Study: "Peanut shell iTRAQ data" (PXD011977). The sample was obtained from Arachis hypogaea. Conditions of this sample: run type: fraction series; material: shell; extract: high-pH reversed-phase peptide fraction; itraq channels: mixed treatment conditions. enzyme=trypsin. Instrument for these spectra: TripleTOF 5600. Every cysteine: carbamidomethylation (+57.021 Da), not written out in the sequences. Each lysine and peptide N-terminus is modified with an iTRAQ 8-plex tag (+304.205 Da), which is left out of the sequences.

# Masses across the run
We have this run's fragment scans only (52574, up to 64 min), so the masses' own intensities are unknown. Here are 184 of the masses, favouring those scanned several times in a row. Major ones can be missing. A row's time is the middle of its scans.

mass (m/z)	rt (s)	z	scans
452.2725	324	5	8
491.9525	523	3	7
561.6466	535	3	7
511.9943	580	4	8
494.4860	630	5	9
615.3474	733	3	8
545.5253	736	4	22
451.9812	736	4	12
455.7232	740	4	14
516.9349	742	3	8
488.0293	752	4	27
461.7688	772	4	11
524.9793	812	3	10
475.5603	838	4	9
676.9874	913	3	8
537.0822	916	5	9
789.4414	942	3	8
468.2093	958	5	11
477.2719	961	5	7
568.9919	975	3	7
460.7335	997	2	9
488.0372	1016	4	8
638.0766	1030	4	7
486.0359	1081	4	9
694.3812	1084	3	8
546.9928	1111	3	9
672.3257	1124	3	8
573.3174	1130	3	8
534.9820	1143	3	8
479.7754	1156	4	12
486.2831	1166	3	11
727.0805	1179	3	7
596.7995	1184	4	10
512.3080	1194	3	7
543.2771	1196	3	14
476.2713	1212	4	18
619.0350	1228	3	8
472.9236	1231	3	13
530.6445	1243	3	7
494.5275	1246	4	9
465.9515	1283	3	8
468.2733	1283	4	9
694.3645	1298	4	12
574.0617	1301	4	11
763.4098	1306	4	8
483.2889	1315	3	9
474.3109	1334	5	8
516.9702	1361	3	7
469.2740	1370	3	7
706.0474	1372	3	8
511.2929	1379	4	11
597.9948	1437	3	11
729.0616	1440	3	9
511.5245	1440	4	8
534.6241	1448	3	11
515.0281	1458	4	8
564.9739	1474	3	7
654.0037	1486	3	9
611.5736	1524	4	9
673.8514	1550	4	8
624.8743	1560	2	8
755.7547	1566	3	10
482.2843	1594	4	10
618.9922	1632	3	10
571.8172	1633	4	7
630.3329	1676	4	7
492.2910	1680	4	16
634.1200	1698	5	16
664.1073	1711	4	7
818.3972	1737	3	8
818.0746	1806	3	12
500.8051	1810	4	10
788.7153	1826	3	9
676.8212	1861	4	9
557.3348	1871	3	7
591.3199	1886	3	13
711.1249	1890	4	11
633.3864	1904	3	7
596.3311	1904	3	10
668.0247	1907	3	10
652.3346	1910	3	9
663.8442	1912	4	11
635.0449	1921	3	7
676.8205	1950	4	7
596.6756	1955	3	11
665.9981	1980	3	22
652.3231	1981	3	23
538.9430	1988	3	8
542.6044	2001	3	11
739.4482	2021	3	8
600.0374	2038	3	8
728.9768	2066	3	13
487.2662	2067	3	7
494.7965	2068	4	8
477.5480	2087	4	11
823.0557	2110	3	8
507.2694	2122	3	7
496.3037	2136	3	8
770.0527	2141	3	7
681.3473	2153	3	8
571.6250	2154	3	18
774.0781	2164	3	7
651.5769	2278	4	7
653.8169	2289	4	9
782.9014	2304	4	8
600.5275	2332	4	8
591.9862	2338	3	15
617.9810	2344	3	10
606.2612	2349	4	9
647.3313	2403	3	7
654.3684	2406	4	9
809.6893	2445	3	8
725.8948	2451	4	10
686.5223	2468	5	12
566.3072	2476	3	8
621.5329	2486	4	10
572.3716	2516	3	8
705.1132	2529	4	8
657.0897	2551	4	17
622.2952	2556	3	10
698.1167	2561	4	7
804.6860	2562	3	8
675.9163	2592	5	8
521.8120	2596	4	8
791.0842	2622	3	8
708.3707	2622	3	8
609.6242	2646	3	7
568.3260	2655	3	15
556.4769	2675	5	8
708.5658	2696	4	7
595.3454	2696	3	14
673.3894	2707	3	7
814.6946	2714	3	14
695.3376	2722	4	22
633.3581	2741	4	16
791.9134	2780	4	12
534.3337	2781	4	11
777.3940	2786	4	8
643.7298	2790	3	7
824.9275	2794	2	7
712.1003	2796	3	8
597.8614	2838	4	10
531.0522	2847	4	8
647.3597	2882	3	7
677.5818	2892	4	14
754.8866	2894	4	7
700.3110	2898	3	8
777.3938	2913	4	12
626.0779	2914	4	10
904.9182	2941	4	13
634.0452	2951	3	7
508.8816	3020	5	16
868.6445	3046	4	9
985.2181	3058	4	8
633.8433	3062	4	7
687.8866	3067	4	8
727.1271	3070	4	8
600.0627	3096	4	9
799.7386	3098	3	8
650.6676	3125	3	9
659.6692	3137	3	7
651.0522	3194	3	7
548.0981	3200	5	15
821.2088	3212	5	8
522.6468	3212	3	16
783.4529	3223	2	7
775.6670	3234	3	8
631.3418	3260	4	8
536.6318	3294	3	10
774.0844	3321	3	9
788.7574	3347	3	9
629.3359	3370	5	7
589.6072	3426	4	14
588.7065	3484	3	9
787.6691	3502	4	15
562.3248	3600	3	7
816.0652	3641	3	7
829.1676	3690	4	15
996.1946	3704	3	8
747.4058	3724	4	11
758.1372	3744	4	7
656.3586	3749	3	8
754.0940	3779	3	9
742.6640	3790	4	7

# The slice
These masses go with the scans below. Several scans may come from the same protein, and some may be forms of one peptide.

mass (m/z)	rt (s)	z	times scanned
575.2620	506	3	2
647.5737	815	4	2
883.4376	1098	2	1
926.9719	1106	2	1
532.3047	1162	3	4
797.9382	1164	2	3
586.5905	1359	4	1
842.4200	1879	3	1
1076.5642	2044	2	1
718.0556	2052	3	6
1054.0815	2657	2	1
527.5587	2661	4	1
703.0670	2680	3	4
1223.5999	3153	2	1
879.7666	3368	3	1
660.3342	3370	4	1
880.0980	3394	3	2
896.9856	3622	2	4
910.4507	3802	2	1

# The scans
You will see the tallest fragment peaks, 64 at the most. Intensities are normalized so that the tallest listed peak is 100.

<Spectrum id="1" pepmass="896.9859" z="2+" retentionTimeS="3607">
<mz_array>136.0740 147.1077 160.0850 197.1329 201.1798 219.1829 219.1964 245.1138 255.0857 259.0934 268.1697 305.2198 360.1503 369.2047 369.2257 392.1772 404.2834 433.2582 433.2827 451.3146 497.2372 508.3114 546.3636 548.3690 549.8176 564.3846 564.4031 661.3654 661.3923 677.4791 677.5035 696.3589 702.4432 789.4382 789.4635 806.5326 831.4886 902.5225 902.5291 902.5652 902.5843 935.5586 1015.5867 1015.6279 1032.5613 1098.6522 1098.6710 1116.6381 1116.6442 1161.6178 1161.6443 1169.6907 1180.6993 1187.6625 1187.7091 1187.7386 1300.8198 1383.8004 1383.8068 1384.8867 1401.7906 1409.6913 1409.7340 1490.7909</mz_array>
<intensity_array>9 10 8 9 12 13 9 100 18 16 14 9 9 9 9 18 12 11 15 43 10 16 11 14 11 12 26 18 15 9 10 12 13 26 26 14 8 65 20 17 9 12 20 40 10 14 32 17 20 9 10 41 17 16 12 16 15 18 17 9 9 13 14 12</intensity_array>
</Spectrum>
Peak labels: 245.1138 y2 +PE, 392.1772 y3 +F, 546.3636 b2 +QL, 661.3923 b3 +D, 789.4382 b4 +Q, 902.5225 b5 +L, 1015.6279 b6 +I, 1116.6442 b7 +T, 1187.7091 b8 +A, 1098.6522 b7-18, 1169.6907 b8-18, 1383.8068 b10-18
Rank 1: QLDQLITALTFPE
Reliability: 99%
From: DUF985 domain-containing protein (Ahy_B04g068900, A0A444ZB05)

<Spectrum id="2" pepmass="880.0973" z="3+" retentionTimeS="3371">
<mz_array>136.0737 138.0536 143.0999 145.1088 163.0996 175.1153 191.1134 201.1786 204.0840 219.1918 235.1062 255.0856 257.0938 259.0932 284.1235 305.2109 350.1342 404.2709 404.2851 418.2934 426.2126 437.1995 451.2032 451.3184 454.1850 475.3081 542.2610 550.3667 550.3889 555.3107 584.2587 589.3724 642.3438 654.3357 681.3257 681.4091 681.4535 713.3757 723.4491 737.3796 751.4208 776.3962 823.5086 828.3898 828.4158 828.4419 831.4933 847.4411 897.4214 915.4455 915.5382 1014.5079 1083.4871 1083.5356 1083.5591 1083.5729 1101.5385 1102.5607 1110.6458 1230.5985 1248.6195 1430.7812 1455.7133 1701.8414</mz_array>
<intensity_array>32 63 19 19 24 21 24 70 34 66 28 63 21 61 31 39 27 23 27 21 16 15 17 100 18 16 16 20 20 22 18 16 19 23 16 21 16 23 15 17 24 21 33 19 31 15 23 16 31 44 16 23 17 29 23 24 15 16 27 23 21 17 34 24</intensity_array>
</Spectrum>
Peak labels: 451.3184 y1 +K, 550.3889 y2 +V, 823.5086 y5 +AAM, 555.3107 b2 +SY, 642.3438 b3 +S, 713.3757 b4 +A, 828.4158 b5 +N(+0.98), 915.4455 b6 +S, 1014.5079 b7 +V, 1101.5385 b8 +S, 1248.6195 b9 +F, 897.4214 b6-18, 1083.5356 b8-18, 1230.5985 b9-18, 350.1342 int(FSD), 136.0737 imm Y
Rank 1: SYSAN(+0.98)SVSFFSDFAAAMVK
Reliability: 99%
From: Peroxidase (Ahy_A08g039956, A0A445BYE3)

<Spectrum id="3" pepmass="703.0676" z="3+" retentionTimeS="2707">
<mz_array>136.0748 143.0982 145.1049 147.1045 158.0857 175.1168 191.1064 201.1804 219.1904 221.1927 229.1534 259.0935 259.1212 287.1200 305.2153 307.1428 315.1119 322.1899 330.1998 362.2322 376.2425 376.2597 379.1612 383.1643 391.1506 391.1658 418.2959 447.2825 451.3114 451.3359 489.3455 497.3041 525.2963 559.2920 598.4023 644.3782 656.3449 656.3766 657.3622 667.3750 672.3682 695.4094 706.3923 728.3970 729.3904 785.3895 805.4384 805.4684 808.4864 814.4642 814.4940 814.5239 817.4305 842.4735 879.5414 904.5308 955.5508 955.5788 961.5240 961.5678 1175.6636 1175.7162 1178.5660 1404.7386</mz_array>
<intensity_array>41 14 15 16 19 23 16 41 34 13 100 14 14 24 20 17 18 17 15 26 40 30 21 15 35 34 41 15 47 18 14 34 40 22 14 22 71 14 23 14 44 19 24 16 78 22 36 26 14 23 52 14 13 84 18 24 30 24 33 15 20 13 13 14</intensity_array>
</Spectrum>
Peak labels: 451.3114 y1 +K, 376.2425 b1 +A, 814.4940 b5, 136.0748 imm Y, 305.2153 cleaved tag
Rank 1: APLIDVTQFGYFK
Reliability: 55%
From: Large ribosomal subunit protein uL15/eL18 domain-containing protein (Ahy_A01g002181, A0A445EQG0), if the peptide is right

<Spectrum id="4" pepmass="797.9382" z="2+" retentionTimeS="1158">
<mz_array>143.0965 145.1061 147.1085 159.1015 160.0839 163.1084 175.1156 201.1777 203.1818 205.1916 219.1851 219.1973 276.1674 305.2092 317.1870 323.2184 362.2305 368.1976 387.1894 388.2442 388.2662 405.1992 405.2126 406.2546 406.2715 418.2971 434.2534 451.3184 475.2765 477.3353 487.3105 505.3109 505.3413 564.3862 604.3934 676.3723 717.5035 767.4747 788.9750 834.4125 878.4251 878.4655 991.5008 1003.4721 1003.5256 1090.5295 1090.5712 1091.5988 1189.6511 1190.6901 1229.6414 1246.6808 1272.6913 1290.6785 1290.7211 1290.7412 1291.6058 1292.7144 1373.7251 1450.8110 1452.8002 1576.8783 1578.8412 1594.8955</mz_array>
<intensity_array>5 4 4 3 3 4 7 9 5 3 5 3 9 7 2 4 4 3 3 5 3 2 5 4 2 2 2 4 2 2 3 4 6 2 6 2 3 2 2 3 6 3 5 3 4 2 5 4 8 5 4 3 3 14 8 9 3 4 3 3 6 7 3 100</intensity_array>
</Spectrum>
Peak labels: 175.1156 y1 +R, 276.1674 y2 +T, 405.2126 y3 +E, 878.4251 y8, 991.5008 y9 +I, 1090.5712 y10 +V, 1189.6511 y11 +V, 406.2546 b1 +T, 604.3934 b3 +VV, 1190.6901 b9, 387.1894 y7-18(2+), 487.3105 b2-18, 477.3353 a2, 1594.8955 p, 305.2092 cleaved tag
Rank 1: TVVISGTLDETR
Reliability: 99%
From: K Homology domain-containing protein (Ahy_B03g063337, A0A444ZXD6)

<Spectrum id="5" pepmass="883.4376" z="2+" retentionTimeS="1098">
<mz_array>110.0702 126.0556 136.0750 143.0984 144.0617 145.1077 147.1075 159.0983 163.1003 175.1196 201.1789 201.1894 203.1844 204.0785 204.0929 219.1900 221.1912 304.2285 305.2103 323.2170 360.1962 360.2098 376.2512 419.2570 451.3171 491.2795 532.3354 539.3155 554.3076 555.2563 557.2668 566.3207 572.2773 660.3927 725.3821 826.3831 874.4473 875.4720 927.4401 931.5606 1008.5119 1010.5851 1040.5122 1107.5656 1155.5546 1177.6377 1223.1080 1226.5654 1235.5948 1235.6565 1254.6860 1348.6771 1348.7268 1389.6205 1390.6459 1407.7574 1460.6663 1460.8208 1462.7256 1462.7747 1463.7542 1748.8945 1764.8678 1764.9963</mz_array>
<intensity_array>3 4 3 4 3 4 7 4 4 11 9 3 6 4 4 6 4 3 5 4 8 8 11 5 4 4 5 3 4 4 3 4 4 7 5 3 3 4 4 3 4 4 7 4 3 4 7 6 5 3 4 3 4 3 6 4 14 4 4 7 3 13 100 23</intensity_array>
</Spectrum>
Peak labels: 175.1196 y1 +R, 826.3831 y7, 1040.5122 y9 +IT, 1226.5654 y11 +AD, 1389.6205 y12 +Y, 376.2512 b1 +A, 539.3155 b2 +Y, 725.3821 b4 +AD, 1764.8678 p, 136.0750 imm Y
Rank 1: AYADITFQSSSDR via the M+1 peak
Reliability: 60%
From: histone acetyltransferase (Ahy_A03g011405, A0A445DQM7), if the peptide is right

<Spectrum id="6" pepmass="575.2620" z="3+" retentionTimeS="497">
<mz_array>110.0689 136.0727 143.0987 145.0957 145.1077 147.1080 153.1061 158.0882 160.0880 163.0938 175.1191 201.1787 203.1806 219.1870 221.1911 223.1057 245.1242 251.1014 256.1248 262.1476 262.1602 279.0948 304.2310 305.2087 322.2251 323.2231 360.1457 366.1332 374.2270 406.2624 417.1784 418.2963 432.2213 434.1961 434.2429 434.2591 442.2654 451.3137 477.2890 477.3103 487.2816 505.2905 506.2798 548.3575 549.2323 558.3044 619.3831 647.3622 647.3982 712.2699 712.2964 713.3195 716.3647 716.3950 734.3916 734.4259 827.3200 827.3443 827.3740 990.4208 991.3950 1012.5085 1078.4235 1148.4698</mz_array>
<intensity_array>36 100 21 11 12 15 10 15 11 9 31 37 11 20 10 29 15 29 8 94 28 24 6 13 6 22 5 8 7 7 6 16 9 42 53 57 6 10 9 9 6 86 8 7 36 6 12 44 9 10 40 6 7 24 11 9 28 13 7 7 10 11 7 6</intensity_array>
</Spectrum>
Peak labels: 175.1191 y1 +R, 262.1476 y2 +S, 434.1961 y4 +GD, 549.2323 y5 +D, 712.2964 y6 +Y, 827.3200 y7 +D, 1148.4698 y10 +ASY, 434.2591 b1 +E, 505.2905 b2 +A, 647.3622 b4 +AA, 734.3916 b5 +S, 1012.5085 b7 +YD, 245.1242 y2-17, 360.1457 y3-17, 417.1784 y4-17, 487.2816 b2-18, 716.3950 b5-18, 406.2624 a1, 477.2890 a2, 251.1014 int(SY), 366.1332 int(SYD)
Rank 1: EAAASYDYDGDSR
Reliability: 99%
From: Transmembrane protein 33 homolog (Ahy_Scaffold8g108454, A0A444WP01)

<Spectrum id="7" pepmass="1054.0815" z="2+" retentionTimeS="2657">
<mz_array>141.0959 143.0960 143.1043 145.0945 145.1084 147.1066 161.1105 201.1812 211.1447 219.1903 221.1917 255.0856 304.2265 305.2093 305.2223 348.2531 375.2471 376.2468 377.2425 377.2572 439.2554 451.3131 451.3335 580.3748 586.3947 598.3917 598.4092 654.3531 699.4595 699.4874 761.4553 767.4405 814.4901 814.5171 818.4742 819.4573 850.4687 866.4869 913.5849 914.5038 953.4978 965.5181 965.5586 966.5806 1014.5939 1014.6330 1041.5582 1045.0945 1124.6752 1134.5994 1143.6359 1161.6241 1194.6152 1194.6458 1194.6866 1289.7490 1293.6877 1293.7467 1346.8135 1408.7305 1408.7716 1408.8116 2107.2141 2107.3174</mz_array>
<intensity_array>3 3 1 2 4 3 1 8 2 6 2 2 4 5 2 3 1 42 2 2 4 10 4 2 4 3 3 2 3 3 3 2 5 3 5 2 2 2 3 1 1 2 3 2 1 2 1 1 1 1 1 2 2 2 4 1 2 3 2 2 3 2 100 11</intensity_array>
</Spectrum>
Peak labels: 451.3131 y1 +K, 598.3917 y2 +F, 761.4553 y3 +Y, 818.4742 y4 +G, 965.5586 y5 +F, 1194.6458 y7 +TQ, 1408.7305 y9 +DV, 866.4869 y12(2+) +PLI, 376.2468 b1 +A, 586.3947 b3 +PL, 699.4595 b4 +I, 814.4901 b5 +D, 1014.6330 b7 +VT, 1289.7490 b9 +QF, 580.3748 y2-18, 1124.6752 b8-18, 348.2531 a1, 1045.0945 p-18(2+), 2107.2141 p, 439.2554 int(PLID)
Rank 1: APLIDVTQFGYFK
Reliability: 99%
From: Large ribosomal subunit protein uL15/eL18 domain-containing protein (Ahy_A01g002181, A0A445EQG0)

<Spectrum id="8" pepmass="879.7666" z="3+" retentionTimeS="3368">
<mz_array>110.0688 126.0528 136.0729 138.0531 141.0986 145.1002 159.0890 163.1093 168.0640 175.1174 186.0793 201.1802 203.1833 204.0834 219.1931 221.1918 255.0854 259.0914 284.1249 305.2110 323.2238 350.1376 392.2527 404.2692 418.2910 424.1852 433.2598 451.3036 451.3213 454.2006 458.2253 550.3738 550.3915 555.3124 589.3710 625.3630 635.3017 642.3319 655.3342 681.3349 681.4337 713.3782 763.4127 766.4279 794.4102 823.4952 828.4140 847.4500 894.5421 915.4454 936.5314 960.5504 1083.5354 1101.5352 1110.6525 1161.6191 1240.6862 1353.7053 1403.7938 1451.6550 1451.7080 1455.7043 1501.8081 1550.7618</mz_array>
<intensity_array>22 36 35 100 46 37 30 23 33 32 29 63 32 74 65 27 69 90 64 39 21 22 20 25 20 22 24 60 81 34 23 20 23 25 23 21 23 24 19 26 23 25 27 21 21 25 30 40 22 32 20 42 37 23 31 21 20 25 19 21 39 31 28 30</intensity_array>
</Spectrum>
Against scan 2, this peptide measures about 0.99 Da lighter. Shared peaks include scan 2's b2, b3, b4, y1, y2 and y5.
Peak labels: 451.3213 y1 +K, 550.3915 y2 +V, 681.4337 y3 +M, 823.4952 y5 +AA, 894.5421 y6 +A, 392.2527 b1 +S, 555.3124 b2 +Y, 642.3319 b3 +S, 713.3782 b4 +A, 1083.5354 b8-17, 136.0729 imm Y
Rank 1: SYSANSVSFFSDFAAAMVK
Reliability: 90%
From: Peroxidase (Ahy_A08g039956, A0A445BYE3)

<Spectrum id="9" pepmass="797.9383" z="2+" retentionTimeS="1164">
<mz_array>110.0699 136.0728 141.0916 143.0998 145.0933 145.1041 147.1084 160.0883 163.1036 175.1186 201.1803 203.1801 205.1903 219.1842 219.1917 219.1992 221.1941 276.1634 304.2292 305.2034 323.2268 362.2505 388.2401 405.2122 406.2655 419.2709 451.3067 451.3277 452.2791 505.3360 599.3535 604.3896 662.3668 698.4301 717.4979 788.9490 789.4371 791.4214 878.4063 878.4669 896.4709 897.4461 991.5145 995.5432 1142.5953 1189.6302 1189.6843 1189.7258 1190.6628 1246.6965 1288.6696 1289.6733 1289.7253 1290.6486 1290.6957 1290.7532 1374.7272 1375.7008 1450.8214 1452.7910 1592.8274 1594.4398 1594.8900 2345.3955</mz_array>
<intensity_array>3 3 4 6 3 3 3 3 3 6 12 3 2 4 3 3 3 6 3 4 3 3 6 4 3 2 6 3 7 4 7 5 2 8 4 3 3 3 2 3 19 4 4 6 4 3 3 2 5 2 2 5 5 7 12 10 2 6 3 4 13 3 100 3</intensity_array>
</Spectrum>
The same precursor as scan 4 and at about the same time. The peaks in common include scan 4's b1, b3, y1, y2, y3, y8, y9 and y11.
Peak labels: 175.1186 y1 +R, 276.1634 y2 +T, 405.2122 y3 +E, 878.4063 y8, 991.5145 y9 +I, 1189.6302 y11 +VV, 406.2655 b1 +T, 505.3360 b2 +V, 604.3896 b3 +V, 788.9490 p-18(2+), 789.4371 p-17(2+), 1594.8900 p
Rank 1: TVVISGTLDETR
Reliability: 90%
From: K Homology domain-containing protein (Ahy_B03g063337, A0A444ZXD6)

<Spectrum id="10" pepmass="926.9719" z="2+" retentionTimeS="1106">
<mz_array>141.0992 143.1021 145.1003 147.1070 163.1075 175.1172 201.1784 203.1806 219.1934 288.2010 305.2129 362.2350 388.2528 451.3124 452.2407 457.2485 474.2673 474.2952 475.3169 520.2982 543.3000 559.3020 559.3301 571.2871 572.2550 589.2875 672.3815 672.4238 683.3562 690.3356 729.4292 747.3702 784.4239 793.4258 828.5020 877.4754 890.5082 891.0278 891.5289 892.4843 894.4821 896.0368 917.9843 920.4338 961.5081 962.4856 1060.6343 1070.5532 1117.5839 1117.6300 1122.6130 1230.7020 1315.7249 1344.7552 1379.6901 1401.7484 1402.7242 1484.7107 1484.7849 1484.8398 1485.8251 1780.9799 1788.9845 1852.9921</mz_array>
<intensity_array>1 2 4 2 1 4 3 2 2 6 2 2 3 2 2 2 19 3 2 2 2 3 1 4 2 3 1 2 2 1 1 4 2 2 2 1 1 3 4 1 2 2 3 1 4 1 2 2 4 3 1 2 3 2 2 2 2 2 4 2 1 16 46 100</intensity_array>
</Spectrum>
Peak labels: 175.1172 y1 +R, 288.2010 y2 +I, 474.2673 y4 +GE, 1117.5839 y11, 559.3020 y11(2+), 1401.7484 y14 +GNI, 452.2407 b1 +M(+15.99), 1379.6901 b11, 457.2485 y4-17, 917.9843 p-18(2+), 305.2129 cleaved tag
Rank 1: M(+15.99)GNISPLTGTSGEIR
Reliability: 90%
From: Peroxidase (Ahy_A08g039956, A0A445BYE3)

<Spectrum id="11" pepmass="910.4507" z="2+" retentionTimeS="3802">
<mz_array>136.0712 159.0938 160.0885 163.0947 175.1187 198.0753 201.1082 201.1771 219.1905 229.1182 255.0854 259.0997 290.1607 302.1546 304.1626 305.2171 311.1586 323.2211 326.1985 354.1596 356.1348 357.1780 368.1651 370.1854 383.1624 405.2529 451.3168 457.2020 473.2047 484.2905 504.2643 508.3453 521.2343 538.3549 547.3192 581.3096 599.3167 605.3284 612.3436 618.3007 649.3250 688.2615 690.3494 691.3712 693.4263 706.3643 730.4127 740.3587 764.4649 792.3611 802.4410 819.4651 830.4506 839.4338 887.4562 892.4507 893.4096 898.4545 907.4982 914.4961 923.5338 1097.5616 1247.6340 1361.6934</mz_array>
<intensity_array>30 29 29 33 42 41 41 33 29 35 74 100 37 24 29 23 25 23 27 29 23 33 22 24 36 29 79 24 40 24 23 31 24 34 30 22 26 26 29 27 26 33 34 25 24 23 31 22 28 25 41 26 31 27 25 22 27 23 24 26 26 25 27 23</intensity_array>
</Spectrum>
Peak labels: none
Rank 1: unidentified

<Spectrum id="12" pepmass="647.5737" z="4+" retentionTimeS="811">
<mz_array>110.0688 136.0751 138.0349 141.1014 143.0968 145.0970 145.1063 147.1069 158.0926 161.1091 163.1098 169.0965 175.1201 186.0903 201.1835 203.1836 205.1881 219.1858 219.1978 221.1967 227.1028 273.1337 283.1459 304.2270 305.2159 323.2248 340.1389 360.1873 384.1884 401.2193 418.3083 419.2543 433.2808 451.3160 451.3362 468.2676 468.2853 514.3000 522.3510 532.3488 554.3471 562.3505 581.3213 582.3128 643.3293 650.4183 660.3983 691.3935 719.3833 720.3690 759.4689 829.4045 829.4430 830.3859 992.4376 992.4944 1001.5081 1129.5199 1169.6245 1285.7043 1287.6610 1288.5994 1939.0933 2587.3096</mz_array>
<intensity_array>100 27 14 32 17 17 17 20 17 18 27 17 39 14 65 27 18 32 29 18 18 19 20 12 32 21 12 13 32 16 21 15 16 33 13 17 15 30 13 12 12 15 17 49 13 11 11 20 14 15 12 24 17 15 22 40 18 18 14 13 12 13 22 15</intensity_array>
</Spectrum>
Peak labels: 175.1201 y1 +R, 401.2193 y3 +PE, 514.3000 y4 +L, 643.3293 y5 +E, 829.4045 y7 +GE, 1129.5199 y9 +HY, 468.2676 b1 +Y, 582.3128 b2 +N, 719.3833 b3 +H, 360.1873 b3(2+), 1001.5081 b6 +PAN, 158.0926 y1-17, 384.1884 y3-17, 691.3935 a3, 110.0688 imm H, 136.0751 imm Y
Rank 1: YNHPANVSLGTHYGEELPER
Reliability: 99%
From: C3H1-type domain-containing protein (Ahy_B07g088226, A0A444YDZ0)

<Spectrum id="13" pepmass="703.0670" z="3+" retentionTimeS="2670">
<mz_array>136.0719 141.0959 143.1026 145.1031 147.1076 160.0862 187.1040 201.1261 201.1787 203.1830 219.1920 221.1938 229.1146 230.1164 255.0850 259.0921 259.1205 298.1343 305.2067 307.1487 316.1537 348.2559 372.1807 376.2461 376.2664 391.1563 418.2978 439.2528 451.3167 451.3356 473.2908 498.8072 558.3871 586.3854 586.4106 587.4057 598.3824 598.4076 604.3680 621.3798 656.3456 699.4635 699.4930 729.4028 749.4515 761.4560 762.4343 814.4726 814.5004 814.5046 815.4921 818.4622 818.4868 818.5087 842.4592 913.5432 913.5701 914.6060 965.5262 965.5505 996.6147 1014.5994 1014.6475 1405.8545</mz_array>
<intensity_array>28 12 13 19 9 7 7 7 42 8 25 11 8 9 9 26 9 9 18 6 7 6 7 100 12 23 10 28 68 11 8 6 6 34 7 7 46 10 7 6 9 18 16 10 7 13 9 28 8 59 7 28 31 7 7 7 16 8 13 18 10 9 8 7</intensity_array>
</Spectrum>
The same neutral mass as scan 7, in a different charge state and at about the same time. Recurring here: that scan's b3, b4, b5, y1, y2, y3, y4 and y5.
Peak labels: 451.3167 y1 +K, 598.3824 y2 +F, 761.4560 y3 +Y, 818.4622 y4 +G, 965.5505 y5 +F, 376.2461 b1 +A, 586.3854 b3 +PL, 699.4635 b4 +I, 814.5004 b5 +D, 913.5701 b6 +V, 1014.5994 b7 +T, 996.6147 b7-18, 348.2559 a1, 558.3871 a3, 439.2528 int(PLID)
Rank 1: APLIDVTQFGYFK
Reliability: 99%
From: Large ribosomal subunit protein uL15/eL18 domain-containing protein (Ahy_A01g002181, A0A445EQG0)

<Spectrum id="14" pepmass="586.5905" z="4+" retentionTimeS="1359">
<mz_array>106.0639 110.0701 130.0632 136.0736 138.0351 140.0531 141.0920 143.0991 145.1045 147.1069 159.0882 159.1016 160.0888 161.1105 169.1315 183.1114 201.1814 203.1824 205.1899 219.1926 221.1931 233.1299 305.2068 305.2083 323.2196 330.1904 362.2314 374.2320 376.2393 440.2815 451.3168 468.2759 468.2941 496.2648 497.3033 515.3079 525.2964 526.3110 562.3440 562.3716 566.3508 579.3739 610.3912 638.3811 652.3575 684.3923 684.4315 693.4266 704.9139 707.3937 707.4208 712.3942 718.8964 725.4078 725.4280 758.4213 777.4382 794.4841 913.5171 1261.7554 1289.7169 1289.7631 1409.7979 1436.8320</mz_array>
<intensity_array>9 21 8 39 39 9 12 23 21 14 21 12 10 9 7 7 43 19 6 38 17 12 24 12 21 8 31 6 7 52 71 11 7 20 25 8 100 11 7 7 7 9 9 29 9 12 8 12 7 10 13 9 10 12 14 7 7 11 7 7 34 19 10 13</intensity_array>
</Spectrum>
Peak labels: none
Rank 1: unknown

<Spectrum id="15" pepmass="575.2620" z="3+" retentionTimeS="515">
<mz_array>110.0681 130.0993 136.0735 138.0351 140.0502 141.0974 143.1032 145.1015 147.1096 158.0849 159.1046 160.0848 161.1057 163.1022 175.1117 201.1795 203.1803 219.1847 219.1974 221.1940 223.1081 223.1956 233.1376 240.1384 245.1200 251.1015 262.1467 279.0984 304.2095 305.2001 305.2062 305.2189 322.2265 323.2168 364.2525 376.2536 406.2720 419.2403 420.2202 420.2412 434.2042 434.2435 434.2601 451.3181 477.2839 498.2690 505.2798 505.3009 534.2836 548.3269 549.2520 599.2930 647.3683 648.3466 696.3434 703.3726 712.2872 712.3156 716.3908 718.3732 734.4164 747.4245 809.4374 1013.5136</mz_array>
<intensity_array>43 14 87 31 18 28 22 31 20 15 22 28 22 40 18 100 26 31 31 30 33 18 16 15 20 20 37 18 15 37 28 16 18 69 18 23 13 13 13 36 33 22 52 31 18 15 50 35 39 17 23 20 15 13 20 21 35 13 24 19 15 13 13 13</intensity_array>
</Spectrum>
Same precursor as scan 6 and at about the same time. Recurring here: that scan's b1, b2, b4, y2, y4 and y6.
Peak labels: 262.1467 y2 +SR, 434.2042 y4 +GD, 712.2872 y6 +YD, 434.2601 b1 +E, 505.3009 b2 +A, 647.3683 b4 +AA, 734.4164 b5 +S, 245.1200 y2-17, 716.3908 b5-18, 548.3269 a3, 136.0735 imm Y
Rank 1: EAAASYDYDGDSR
Reliability: 99%
From: Transmembrane protein 33 homolog (Ahy_Scaffold8g108454, A0A444WP01)

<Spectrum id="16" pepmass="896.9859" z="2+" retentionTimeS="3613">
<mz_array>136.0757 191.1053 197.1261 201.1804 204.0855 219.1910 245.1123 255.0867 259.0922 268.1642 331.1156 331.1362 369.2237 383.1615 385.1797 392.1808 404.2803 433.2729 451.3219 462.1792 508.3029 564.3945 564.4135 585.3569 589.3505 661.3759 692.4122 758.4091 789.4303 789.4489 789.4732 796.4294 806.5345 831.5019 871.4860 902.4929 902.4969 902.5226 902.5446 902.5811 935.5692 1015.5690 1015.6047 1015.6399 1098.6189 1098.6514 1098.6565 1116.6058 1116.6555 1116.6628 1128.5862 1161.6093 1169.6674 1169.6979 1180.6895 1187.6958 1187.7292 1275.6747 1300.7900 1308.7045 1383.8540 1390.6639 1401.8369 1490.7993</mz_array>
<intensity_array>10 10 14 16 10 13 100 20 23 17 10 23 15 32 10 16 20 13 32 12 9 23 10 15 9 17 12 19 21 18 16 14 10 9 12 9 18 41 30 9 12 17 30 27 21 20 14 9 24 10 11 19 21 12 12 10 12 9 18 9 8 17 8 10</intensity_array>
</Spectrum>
Same precursor as scan 1 and at about the same time. Shared peaks include scan 1's b4, b5, b6, b7, b8, y2 and y3.
Peak labels: 245.1123 y2 +PE, 392.1808 y3 +F, 433.2729 b1 +Q, 661.3759 b3 +LD, 789.4489 b4 +Q, 902.5226 b5 +L, 1015.6047 b6 +I, 1116.6555 b7 +T, 1187.6958 b8 +A, 1300.7900 b9 +L, 1401.8369 b10 +T, 1098.6514 b7-18, 1169.6979 b8-18
Rank 1: QLDQLITALTFPE
Reliability: 99%
From: DUF985 domain-containing protein (Ahy_B04g068900, A0A444ZB05)

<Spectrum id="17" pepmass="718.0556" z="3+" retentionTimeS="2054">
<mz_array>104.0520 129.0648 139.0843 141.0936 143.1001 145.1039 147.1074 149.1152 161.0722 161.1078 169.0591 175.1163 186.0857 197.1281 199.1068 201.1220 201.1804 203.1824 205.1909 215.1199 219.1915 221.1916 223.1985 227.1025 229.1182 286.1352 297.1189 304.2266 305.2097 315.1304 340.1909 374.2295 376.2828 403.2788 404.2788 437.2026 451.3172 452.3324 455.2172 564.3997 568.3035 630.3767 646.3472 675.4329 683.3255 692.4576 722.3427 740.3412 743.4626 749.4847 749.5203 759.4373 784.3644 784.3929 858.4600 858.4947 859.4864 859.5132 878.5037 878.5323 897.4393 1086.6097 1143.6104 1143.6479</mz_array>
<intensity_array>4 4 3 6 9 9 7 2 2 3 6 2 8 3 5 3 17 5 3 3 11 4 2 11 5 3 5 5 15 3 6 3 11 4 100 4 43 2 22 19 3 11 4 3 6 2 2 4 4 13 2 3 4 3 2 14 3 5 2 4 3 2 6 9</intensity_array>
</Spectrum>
Peak labels: 451.3172 y1 +K, 564.3997 y2 +I, 692.4576 y3 +Q, 749.4847 y4 +G, 878.5323 y5 +E, 404.2788 b1 +V, 630.3767 b3 +PE, 743.4626 b4 +L, 858.4947 b5 +D, 1086.6097 b7 +LD, 1143.6104 b8 +G, 675.4329 y3-17, 376.2828 a1, 186.0857 int(GQ), 199.1068 int(PE-28), 201.1220 int(LD-28), 227.1025 int(PE), 229.1182 int(LD), 297.1189 int(EGQ-18), 315.1304 int(EGQ), 455.2172 int(PELD), 683.3255 int(PELDLD), 104.0520 imm M
Rank 1: VPELDLDGMEGQIK
Reliability: 99%
From: Ferredoxin thioredoxin reductase alpha chain domain-containing protein (Ahy_A05g023592, A0A445D470)

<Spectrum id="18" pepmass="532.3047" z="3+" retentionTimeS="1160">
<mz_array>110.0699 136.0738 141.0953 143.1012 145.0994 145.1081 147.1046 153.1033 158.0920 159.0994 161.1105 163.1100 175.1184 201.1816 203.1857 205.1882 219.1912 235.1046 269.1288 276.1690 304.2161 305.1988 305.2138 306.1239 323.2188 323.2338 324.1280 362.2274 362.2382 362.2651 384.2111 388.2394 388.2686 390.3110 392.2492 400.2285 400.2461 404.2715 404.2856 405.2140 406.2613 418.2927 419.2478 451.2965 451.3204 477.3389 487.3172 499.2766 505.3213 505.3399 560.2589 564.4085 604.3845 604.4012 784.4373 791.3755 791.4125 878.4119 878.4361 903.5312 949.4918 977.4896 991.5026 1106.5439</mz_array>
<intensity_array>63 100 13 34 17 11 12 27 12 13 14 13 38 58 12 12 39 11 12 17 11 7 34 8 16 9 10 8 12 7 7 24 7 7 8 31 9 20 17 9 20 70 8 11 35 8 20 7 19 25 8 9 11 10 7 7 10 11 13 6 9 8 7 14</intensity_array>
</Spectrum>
Same neutral mass as scan 9, in a different charge state and at about the same time. The peaks in common include that scan's b1, b3, y1, y2, y3, y8 and y9.
Peak labels: 175.1184 y1 +R, 276.1690 y2 +T, 405.2140 y3 +E, 791.3755 y7, 878.4119 y8 +S, 991.5026 y9 +I, 406.2613 b1 +T, 505.3213 b2 +V, 604.4012 b3 +V, 158.0920 y1-17, 487.3172 b2-18, 477.3389 a2, 305.2138 cleaved tag
Rank 1: TVVISGTLDETR
Reliability: 99%
From: K Homology domain-containing protein (Ahy_B03g063337, A0A444ZXD6)

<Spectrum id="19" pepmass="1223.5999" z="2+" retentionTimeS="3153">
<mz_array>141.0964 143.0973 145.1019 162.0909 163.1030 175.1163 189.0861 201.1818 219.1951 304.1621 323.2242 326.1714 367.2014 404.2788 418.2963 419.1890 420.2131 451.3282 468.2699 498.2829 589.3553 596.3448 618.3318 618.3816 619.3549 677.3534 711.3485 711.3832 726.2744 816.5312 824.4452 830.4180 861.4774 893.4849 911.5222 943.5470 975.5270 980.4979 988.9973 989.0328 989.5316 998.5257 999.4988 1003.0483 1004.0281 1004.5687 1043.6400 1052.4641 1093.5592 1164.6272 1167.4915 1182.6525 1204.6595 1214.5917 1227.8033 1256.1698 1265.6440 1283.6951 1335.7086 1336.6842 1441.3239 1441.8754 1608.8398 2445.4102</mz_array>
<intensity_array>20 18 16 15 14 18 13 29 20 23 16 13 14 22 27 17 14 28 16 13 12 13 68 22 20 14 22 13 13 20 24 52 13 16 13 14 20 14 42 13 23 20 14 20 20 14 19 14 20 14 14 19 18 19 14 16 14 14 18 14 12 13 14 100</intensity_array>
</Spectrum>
Peak labels: 175.1163 y1 +R, 618.3318 y5, 830.4180 y7 +PD, 468.2699 b1 +Y, 596.3448 b3 +GA, 711.3485 b4 +D, 824.4452 b5 +L, 998.5257 b7 +SS, 1182.6525 b9 +IA, 1283.6951 b10 +T, 999.4988 y9-17, 980.4979 b7-18, 1164.6272 b9-18, 1265.6440 b10-18
Rank 1: YGADLSSIATFSVPDGSIWR
Reliability: 95%
From: TF-B3 domain-containing protein (Ahy_B03g068179, A0A445A8W1)

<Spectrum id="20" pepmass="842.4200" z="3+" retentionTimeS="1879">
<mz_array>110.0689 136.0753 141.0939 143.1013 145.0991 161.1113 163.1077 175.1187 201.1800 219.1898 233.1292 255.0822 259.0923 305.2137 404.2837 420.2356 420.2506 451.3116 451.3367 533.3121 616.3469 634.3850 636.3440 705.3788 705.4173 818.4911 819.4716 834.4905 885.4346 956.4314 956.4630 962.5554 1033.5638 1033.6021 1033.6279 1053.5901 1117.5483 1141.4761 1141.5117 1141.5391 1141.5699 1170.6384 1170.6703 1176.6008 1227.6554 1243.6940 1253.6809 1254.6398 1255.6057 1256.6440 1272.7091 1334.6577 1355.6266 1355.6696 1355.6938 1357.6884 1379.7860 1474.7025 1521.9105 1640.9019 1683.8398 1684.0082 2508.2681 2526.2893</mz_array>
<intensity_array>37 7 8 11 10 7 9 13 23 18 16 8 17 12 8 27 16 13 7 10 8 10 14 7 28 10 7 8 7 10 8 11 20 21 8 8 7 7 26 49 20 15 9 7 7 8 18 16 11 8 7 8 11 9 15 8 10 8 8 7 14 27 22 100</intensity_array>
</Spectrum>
Peak labels: 175.1187 y1 +R, 956.4314 y7, 1141.5117 y9 +GQ, 1355.6696 y11 +TI, 420.2356 b1 +D, 705.4173 b4 +LTA, 818.4911 b5 +L, 962.5554 b7 +SG, 1033.6021 b8 +A, 1170.6384 b9 +H, 636.3440 b10(2+) +T, 1640.9019 b14, 1474.7025 y12-18, 1253.6809 b10-18, 956.4630 b16-17(2+), 110.0689 imm H, 305.2137 cleaved tag
Rank 1: DLTALSGAHTIGQAQCQFFR
Reliability: 99%
From: Peroxidase (Ahy_A08g039956, A0A445BYE3)

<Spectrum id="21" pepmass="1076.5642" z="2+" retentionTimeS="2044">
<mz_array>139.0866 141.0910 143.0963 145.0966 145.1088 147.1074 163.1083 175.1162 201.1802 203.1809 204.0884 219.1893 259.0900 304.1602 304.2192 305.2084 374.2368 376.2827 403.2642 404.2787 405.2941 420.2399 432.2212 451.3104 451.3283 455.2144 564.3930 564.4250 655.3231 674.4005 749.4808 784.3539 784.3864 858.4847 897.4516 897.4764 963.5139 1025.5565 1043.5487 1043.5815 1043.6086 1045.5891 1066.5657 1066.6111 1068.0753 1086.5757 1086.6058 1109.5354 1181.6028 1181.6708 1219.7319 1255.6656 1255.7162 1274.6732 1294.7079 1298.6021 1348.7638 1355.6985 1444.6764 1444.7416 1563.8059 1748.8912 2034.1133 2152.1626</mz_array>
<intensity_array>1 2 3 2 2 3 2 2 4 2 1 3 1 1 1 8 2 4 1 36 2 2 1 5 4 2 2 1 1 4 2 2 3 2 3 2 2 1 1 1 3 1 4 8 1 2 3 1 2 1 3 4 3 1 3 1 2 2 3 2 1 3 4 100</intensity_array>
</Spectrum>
Same neutral mass as scan 17, in a different charge state and at about the same time. Recurring here: scan 17's b1, b5, b7, y1, y2 and y4.
Peak labels: 451.3104 y1 +K, 564.3930 y2 +I, 749.4808 y4 +GQ, 1066.5657 y7 +GME, 1181.6028 y8 +D, 1294.7079 y9 +L, 1748.8912 y13, 404.2787 b1 +V, 858.4847 b5, 1086.6058 b7 +LD, 1274.6732 b9 +GM, 376.2827 a1, 1068.0753 p-17(2+), 2152.1626 p, 455.2144 int(PELD), 305.2084 cleaved tag
Rank 1: VPELDLDGMEGQIK
Reliability: 99%
From: Ferredoxin thioredoxin reductase alpha chain domain-containing protein (Ahy_A05g023592, A0A445D470)

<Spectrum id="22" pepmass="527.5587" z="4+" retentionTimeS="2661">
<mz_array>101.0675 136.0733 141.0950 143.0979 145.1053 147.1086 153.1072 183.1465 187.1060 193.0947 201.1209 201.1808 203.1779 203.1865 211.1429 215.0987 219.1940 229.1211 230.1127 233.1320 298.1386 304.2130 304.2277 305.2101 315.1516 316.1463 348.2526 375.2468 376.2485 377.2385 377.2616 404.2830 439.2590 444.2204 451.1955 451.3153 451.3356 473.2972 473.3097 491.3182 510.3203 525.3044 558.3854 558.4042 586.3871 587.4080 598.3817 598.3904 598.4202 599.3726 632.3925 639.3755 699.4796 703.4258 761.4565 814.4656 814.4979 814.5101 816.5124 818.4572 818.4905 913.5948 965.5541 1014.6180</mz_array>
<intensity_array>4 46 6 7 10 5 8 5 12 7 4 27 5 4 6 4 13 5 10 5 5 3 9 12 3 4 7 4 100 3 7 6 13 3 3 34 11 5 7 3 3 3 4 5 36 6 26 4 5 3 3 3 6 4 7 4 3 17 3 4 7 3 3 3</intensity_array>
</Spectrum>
The same neutral mass as scan 13, at another charge and at about the same time. The peaks in common include that scan's b4, b5, b7, y1, y2, y3, y4 and y5.
Peak labels: 451.3153 y1 +K, 598.3904 y2 +F, 761.4565 y3 +Y, 818.4572 y4 +G, 965.5541 y5 +F, 376.2485 b1 +A, 473.2972 b2 +P, 586.3871 b3 +L, 699.4796 b4 +I, 814.4979 b5 +D, 1014.6180 b7 +VT, 348.2526 a1, 558.3854 a3, 211.1429 int(PL), 230.1127 int(TQ), 439.2590 int(PLID), 639.3755 int(PLIDVT), 136.0733 imm Y, 305.2101 cleaved tag
Rank 1: APLIDVTQFGYFK
Reliability: 99%
From: Large ribosomal subunit protein uL15/eL18 domain-containing protein (Ahy_A01g002181, A0A445EQG0)

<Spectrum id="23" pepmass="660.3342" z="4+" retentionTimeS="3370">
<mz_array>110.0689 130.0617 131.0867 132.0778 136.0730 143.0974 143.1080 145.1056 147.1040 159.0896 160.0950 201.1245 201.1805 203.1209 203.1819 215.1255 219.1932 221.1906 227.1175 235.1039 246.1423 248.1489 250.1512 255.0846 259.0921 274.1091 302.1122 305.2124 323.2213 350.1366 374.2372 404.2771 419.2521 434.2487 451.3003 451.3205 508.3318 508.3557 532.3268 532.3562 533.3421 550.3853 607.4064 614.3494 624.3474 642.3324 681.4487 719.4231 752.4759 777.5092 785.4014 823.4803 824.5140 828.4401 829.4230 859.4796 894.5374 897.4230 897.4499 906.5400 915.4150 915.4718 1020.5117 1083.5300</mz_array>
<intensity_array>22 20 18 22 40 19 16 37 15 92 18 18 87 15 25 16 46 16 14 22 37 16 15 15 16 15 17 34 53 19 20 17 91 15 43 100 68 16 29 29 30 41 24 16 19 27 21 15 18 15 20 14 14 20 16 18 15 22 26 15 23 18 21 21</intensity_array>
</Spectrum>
Same neutral mass as scan 2, at another charge and at about the same time. Shared peaks include that scan's b3, y1 and y2.
Peak labels: 451.3205 y1 +K, 550.3853 y2 +V, 752.4759 y4 +AM, 894.5374 y6 +AA, 642.3324 b3 +SYS, 897.4499 y14-17(2+), 897.4230 b6-18, 1083.5300 b8-18, 614.3494 a3, 136.0730 imm Y, 305.2124 cleaved tag
Rank 1: SYSAN(+0.98)SVSFFSDFAAAMVK
Reliability: 50%
Alternative assignments: SYSANSVSFFSDFAAAMVK via the M+1 peak - 15%
From: Peroxidase (Ahy_A08g039956, A0A445BYE3), if the peptide is right

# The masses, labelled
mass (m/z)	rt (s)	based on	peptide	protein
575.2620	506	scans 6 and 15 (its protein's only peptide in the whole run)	EAAASYDYDGDSR	Transmembrane protein 33 homolog (A0A444WP01) (rests on one peptide)
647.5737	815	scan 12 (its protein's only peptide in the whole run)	YNHPANVSLGTHYGEELPER	C3H1-type domain-containing protein (A0A444YDZ0) (rests on one peptide)
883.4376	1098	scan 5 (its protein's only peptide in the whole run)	AYADITFQSSSDR via the M+1 peak (uncertain)	histone acetyltransferase (A0A445DQM7), if the peptide is right (rests on one peptide)
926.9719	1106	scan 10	M(+15.99)GNISPLTGTSGEIR	Peroxidase (A0A445BYE3)
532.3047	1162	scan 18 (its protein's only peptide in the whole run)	TVVISGTLDETR	K Homology domain-containing protein (A0A444ZXD6) (rests on one peptide)
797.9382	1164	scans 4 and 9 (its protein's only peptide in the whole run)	TVVISGTLDETR	K Homology domain-containing protein (A0A444ZXD6) (rests on one peptide)
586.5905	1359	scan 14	unlabelled	-
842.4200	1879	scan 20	DLTALSGAHTIGQAQCQFFR	Peroxidase (A0A445BYE3)
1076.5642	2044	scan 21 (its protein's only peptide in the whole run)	VPELDLDGMEGQIK	Ferredoxin thioredoxin reductase alpha chain domain-containing protein (A0A445D470) (rests on one peptide)
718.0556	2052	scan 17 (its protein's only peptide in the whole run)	VPELDLDGMEGQIK	Ferredoxin thioredoxin reductase alpha chain domain-containing protein (A0A445D470) (rests on one peptide)
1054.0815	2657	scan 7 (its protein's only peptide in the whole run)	APLIDVTQFGYFK	Large ribosomal subunit protein uL15/eL18 domain-containing protein (A0A445EQG0) (rests on one peptide)
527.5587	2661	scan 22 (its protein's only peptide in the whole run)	APLIDVTQFGYFK	Large ribosomal subunit protein uL15/eL18 domain-containing protein (A0A445EQG0) (rests on one peptide)
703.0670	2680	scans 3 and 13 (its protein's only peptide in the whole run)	APLIDVTQFGYFK	Large ribosomal subunit protein uL15/eL18 domain-containing protein (A0A445EQG0) (rests on one peptide)
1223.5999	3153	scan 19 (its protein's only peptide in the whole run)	YGADLSSIATFSVPDGSIWR	TF-B3 domain-containing protein (A0A445A8W1) (rests on one peptide)
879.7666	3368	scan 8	SYSANSVSFFSDFAAAMVK	Peroxidase (A0A445BYE3)
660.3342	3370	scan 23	SYSAN(+0.98)SVSFFSDFAAAMVK (uncertain)	Peroxidase (A0A445BYE3), if the peptide is right
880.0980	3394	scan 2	SYSAN(+0.98)SVSFFSDFAAAMVK	Peroxidase (A0A445BYE3)
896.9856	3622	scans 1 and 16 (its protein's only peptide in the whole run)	QLDQLITALTFPE	DUF985 domain-containing protein (A0A444ZB05) (rests on one peptide)
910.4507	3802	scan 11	unlabelled	-

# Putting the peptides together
- Scans 2, 8, 10 and 20: 3 peptides of Peroxidase (Ahy_A08g039956, A0A445BYE3). These scans cover residues 190-209 and 283-316 of its 323 residues. Scan 23 may belong here too.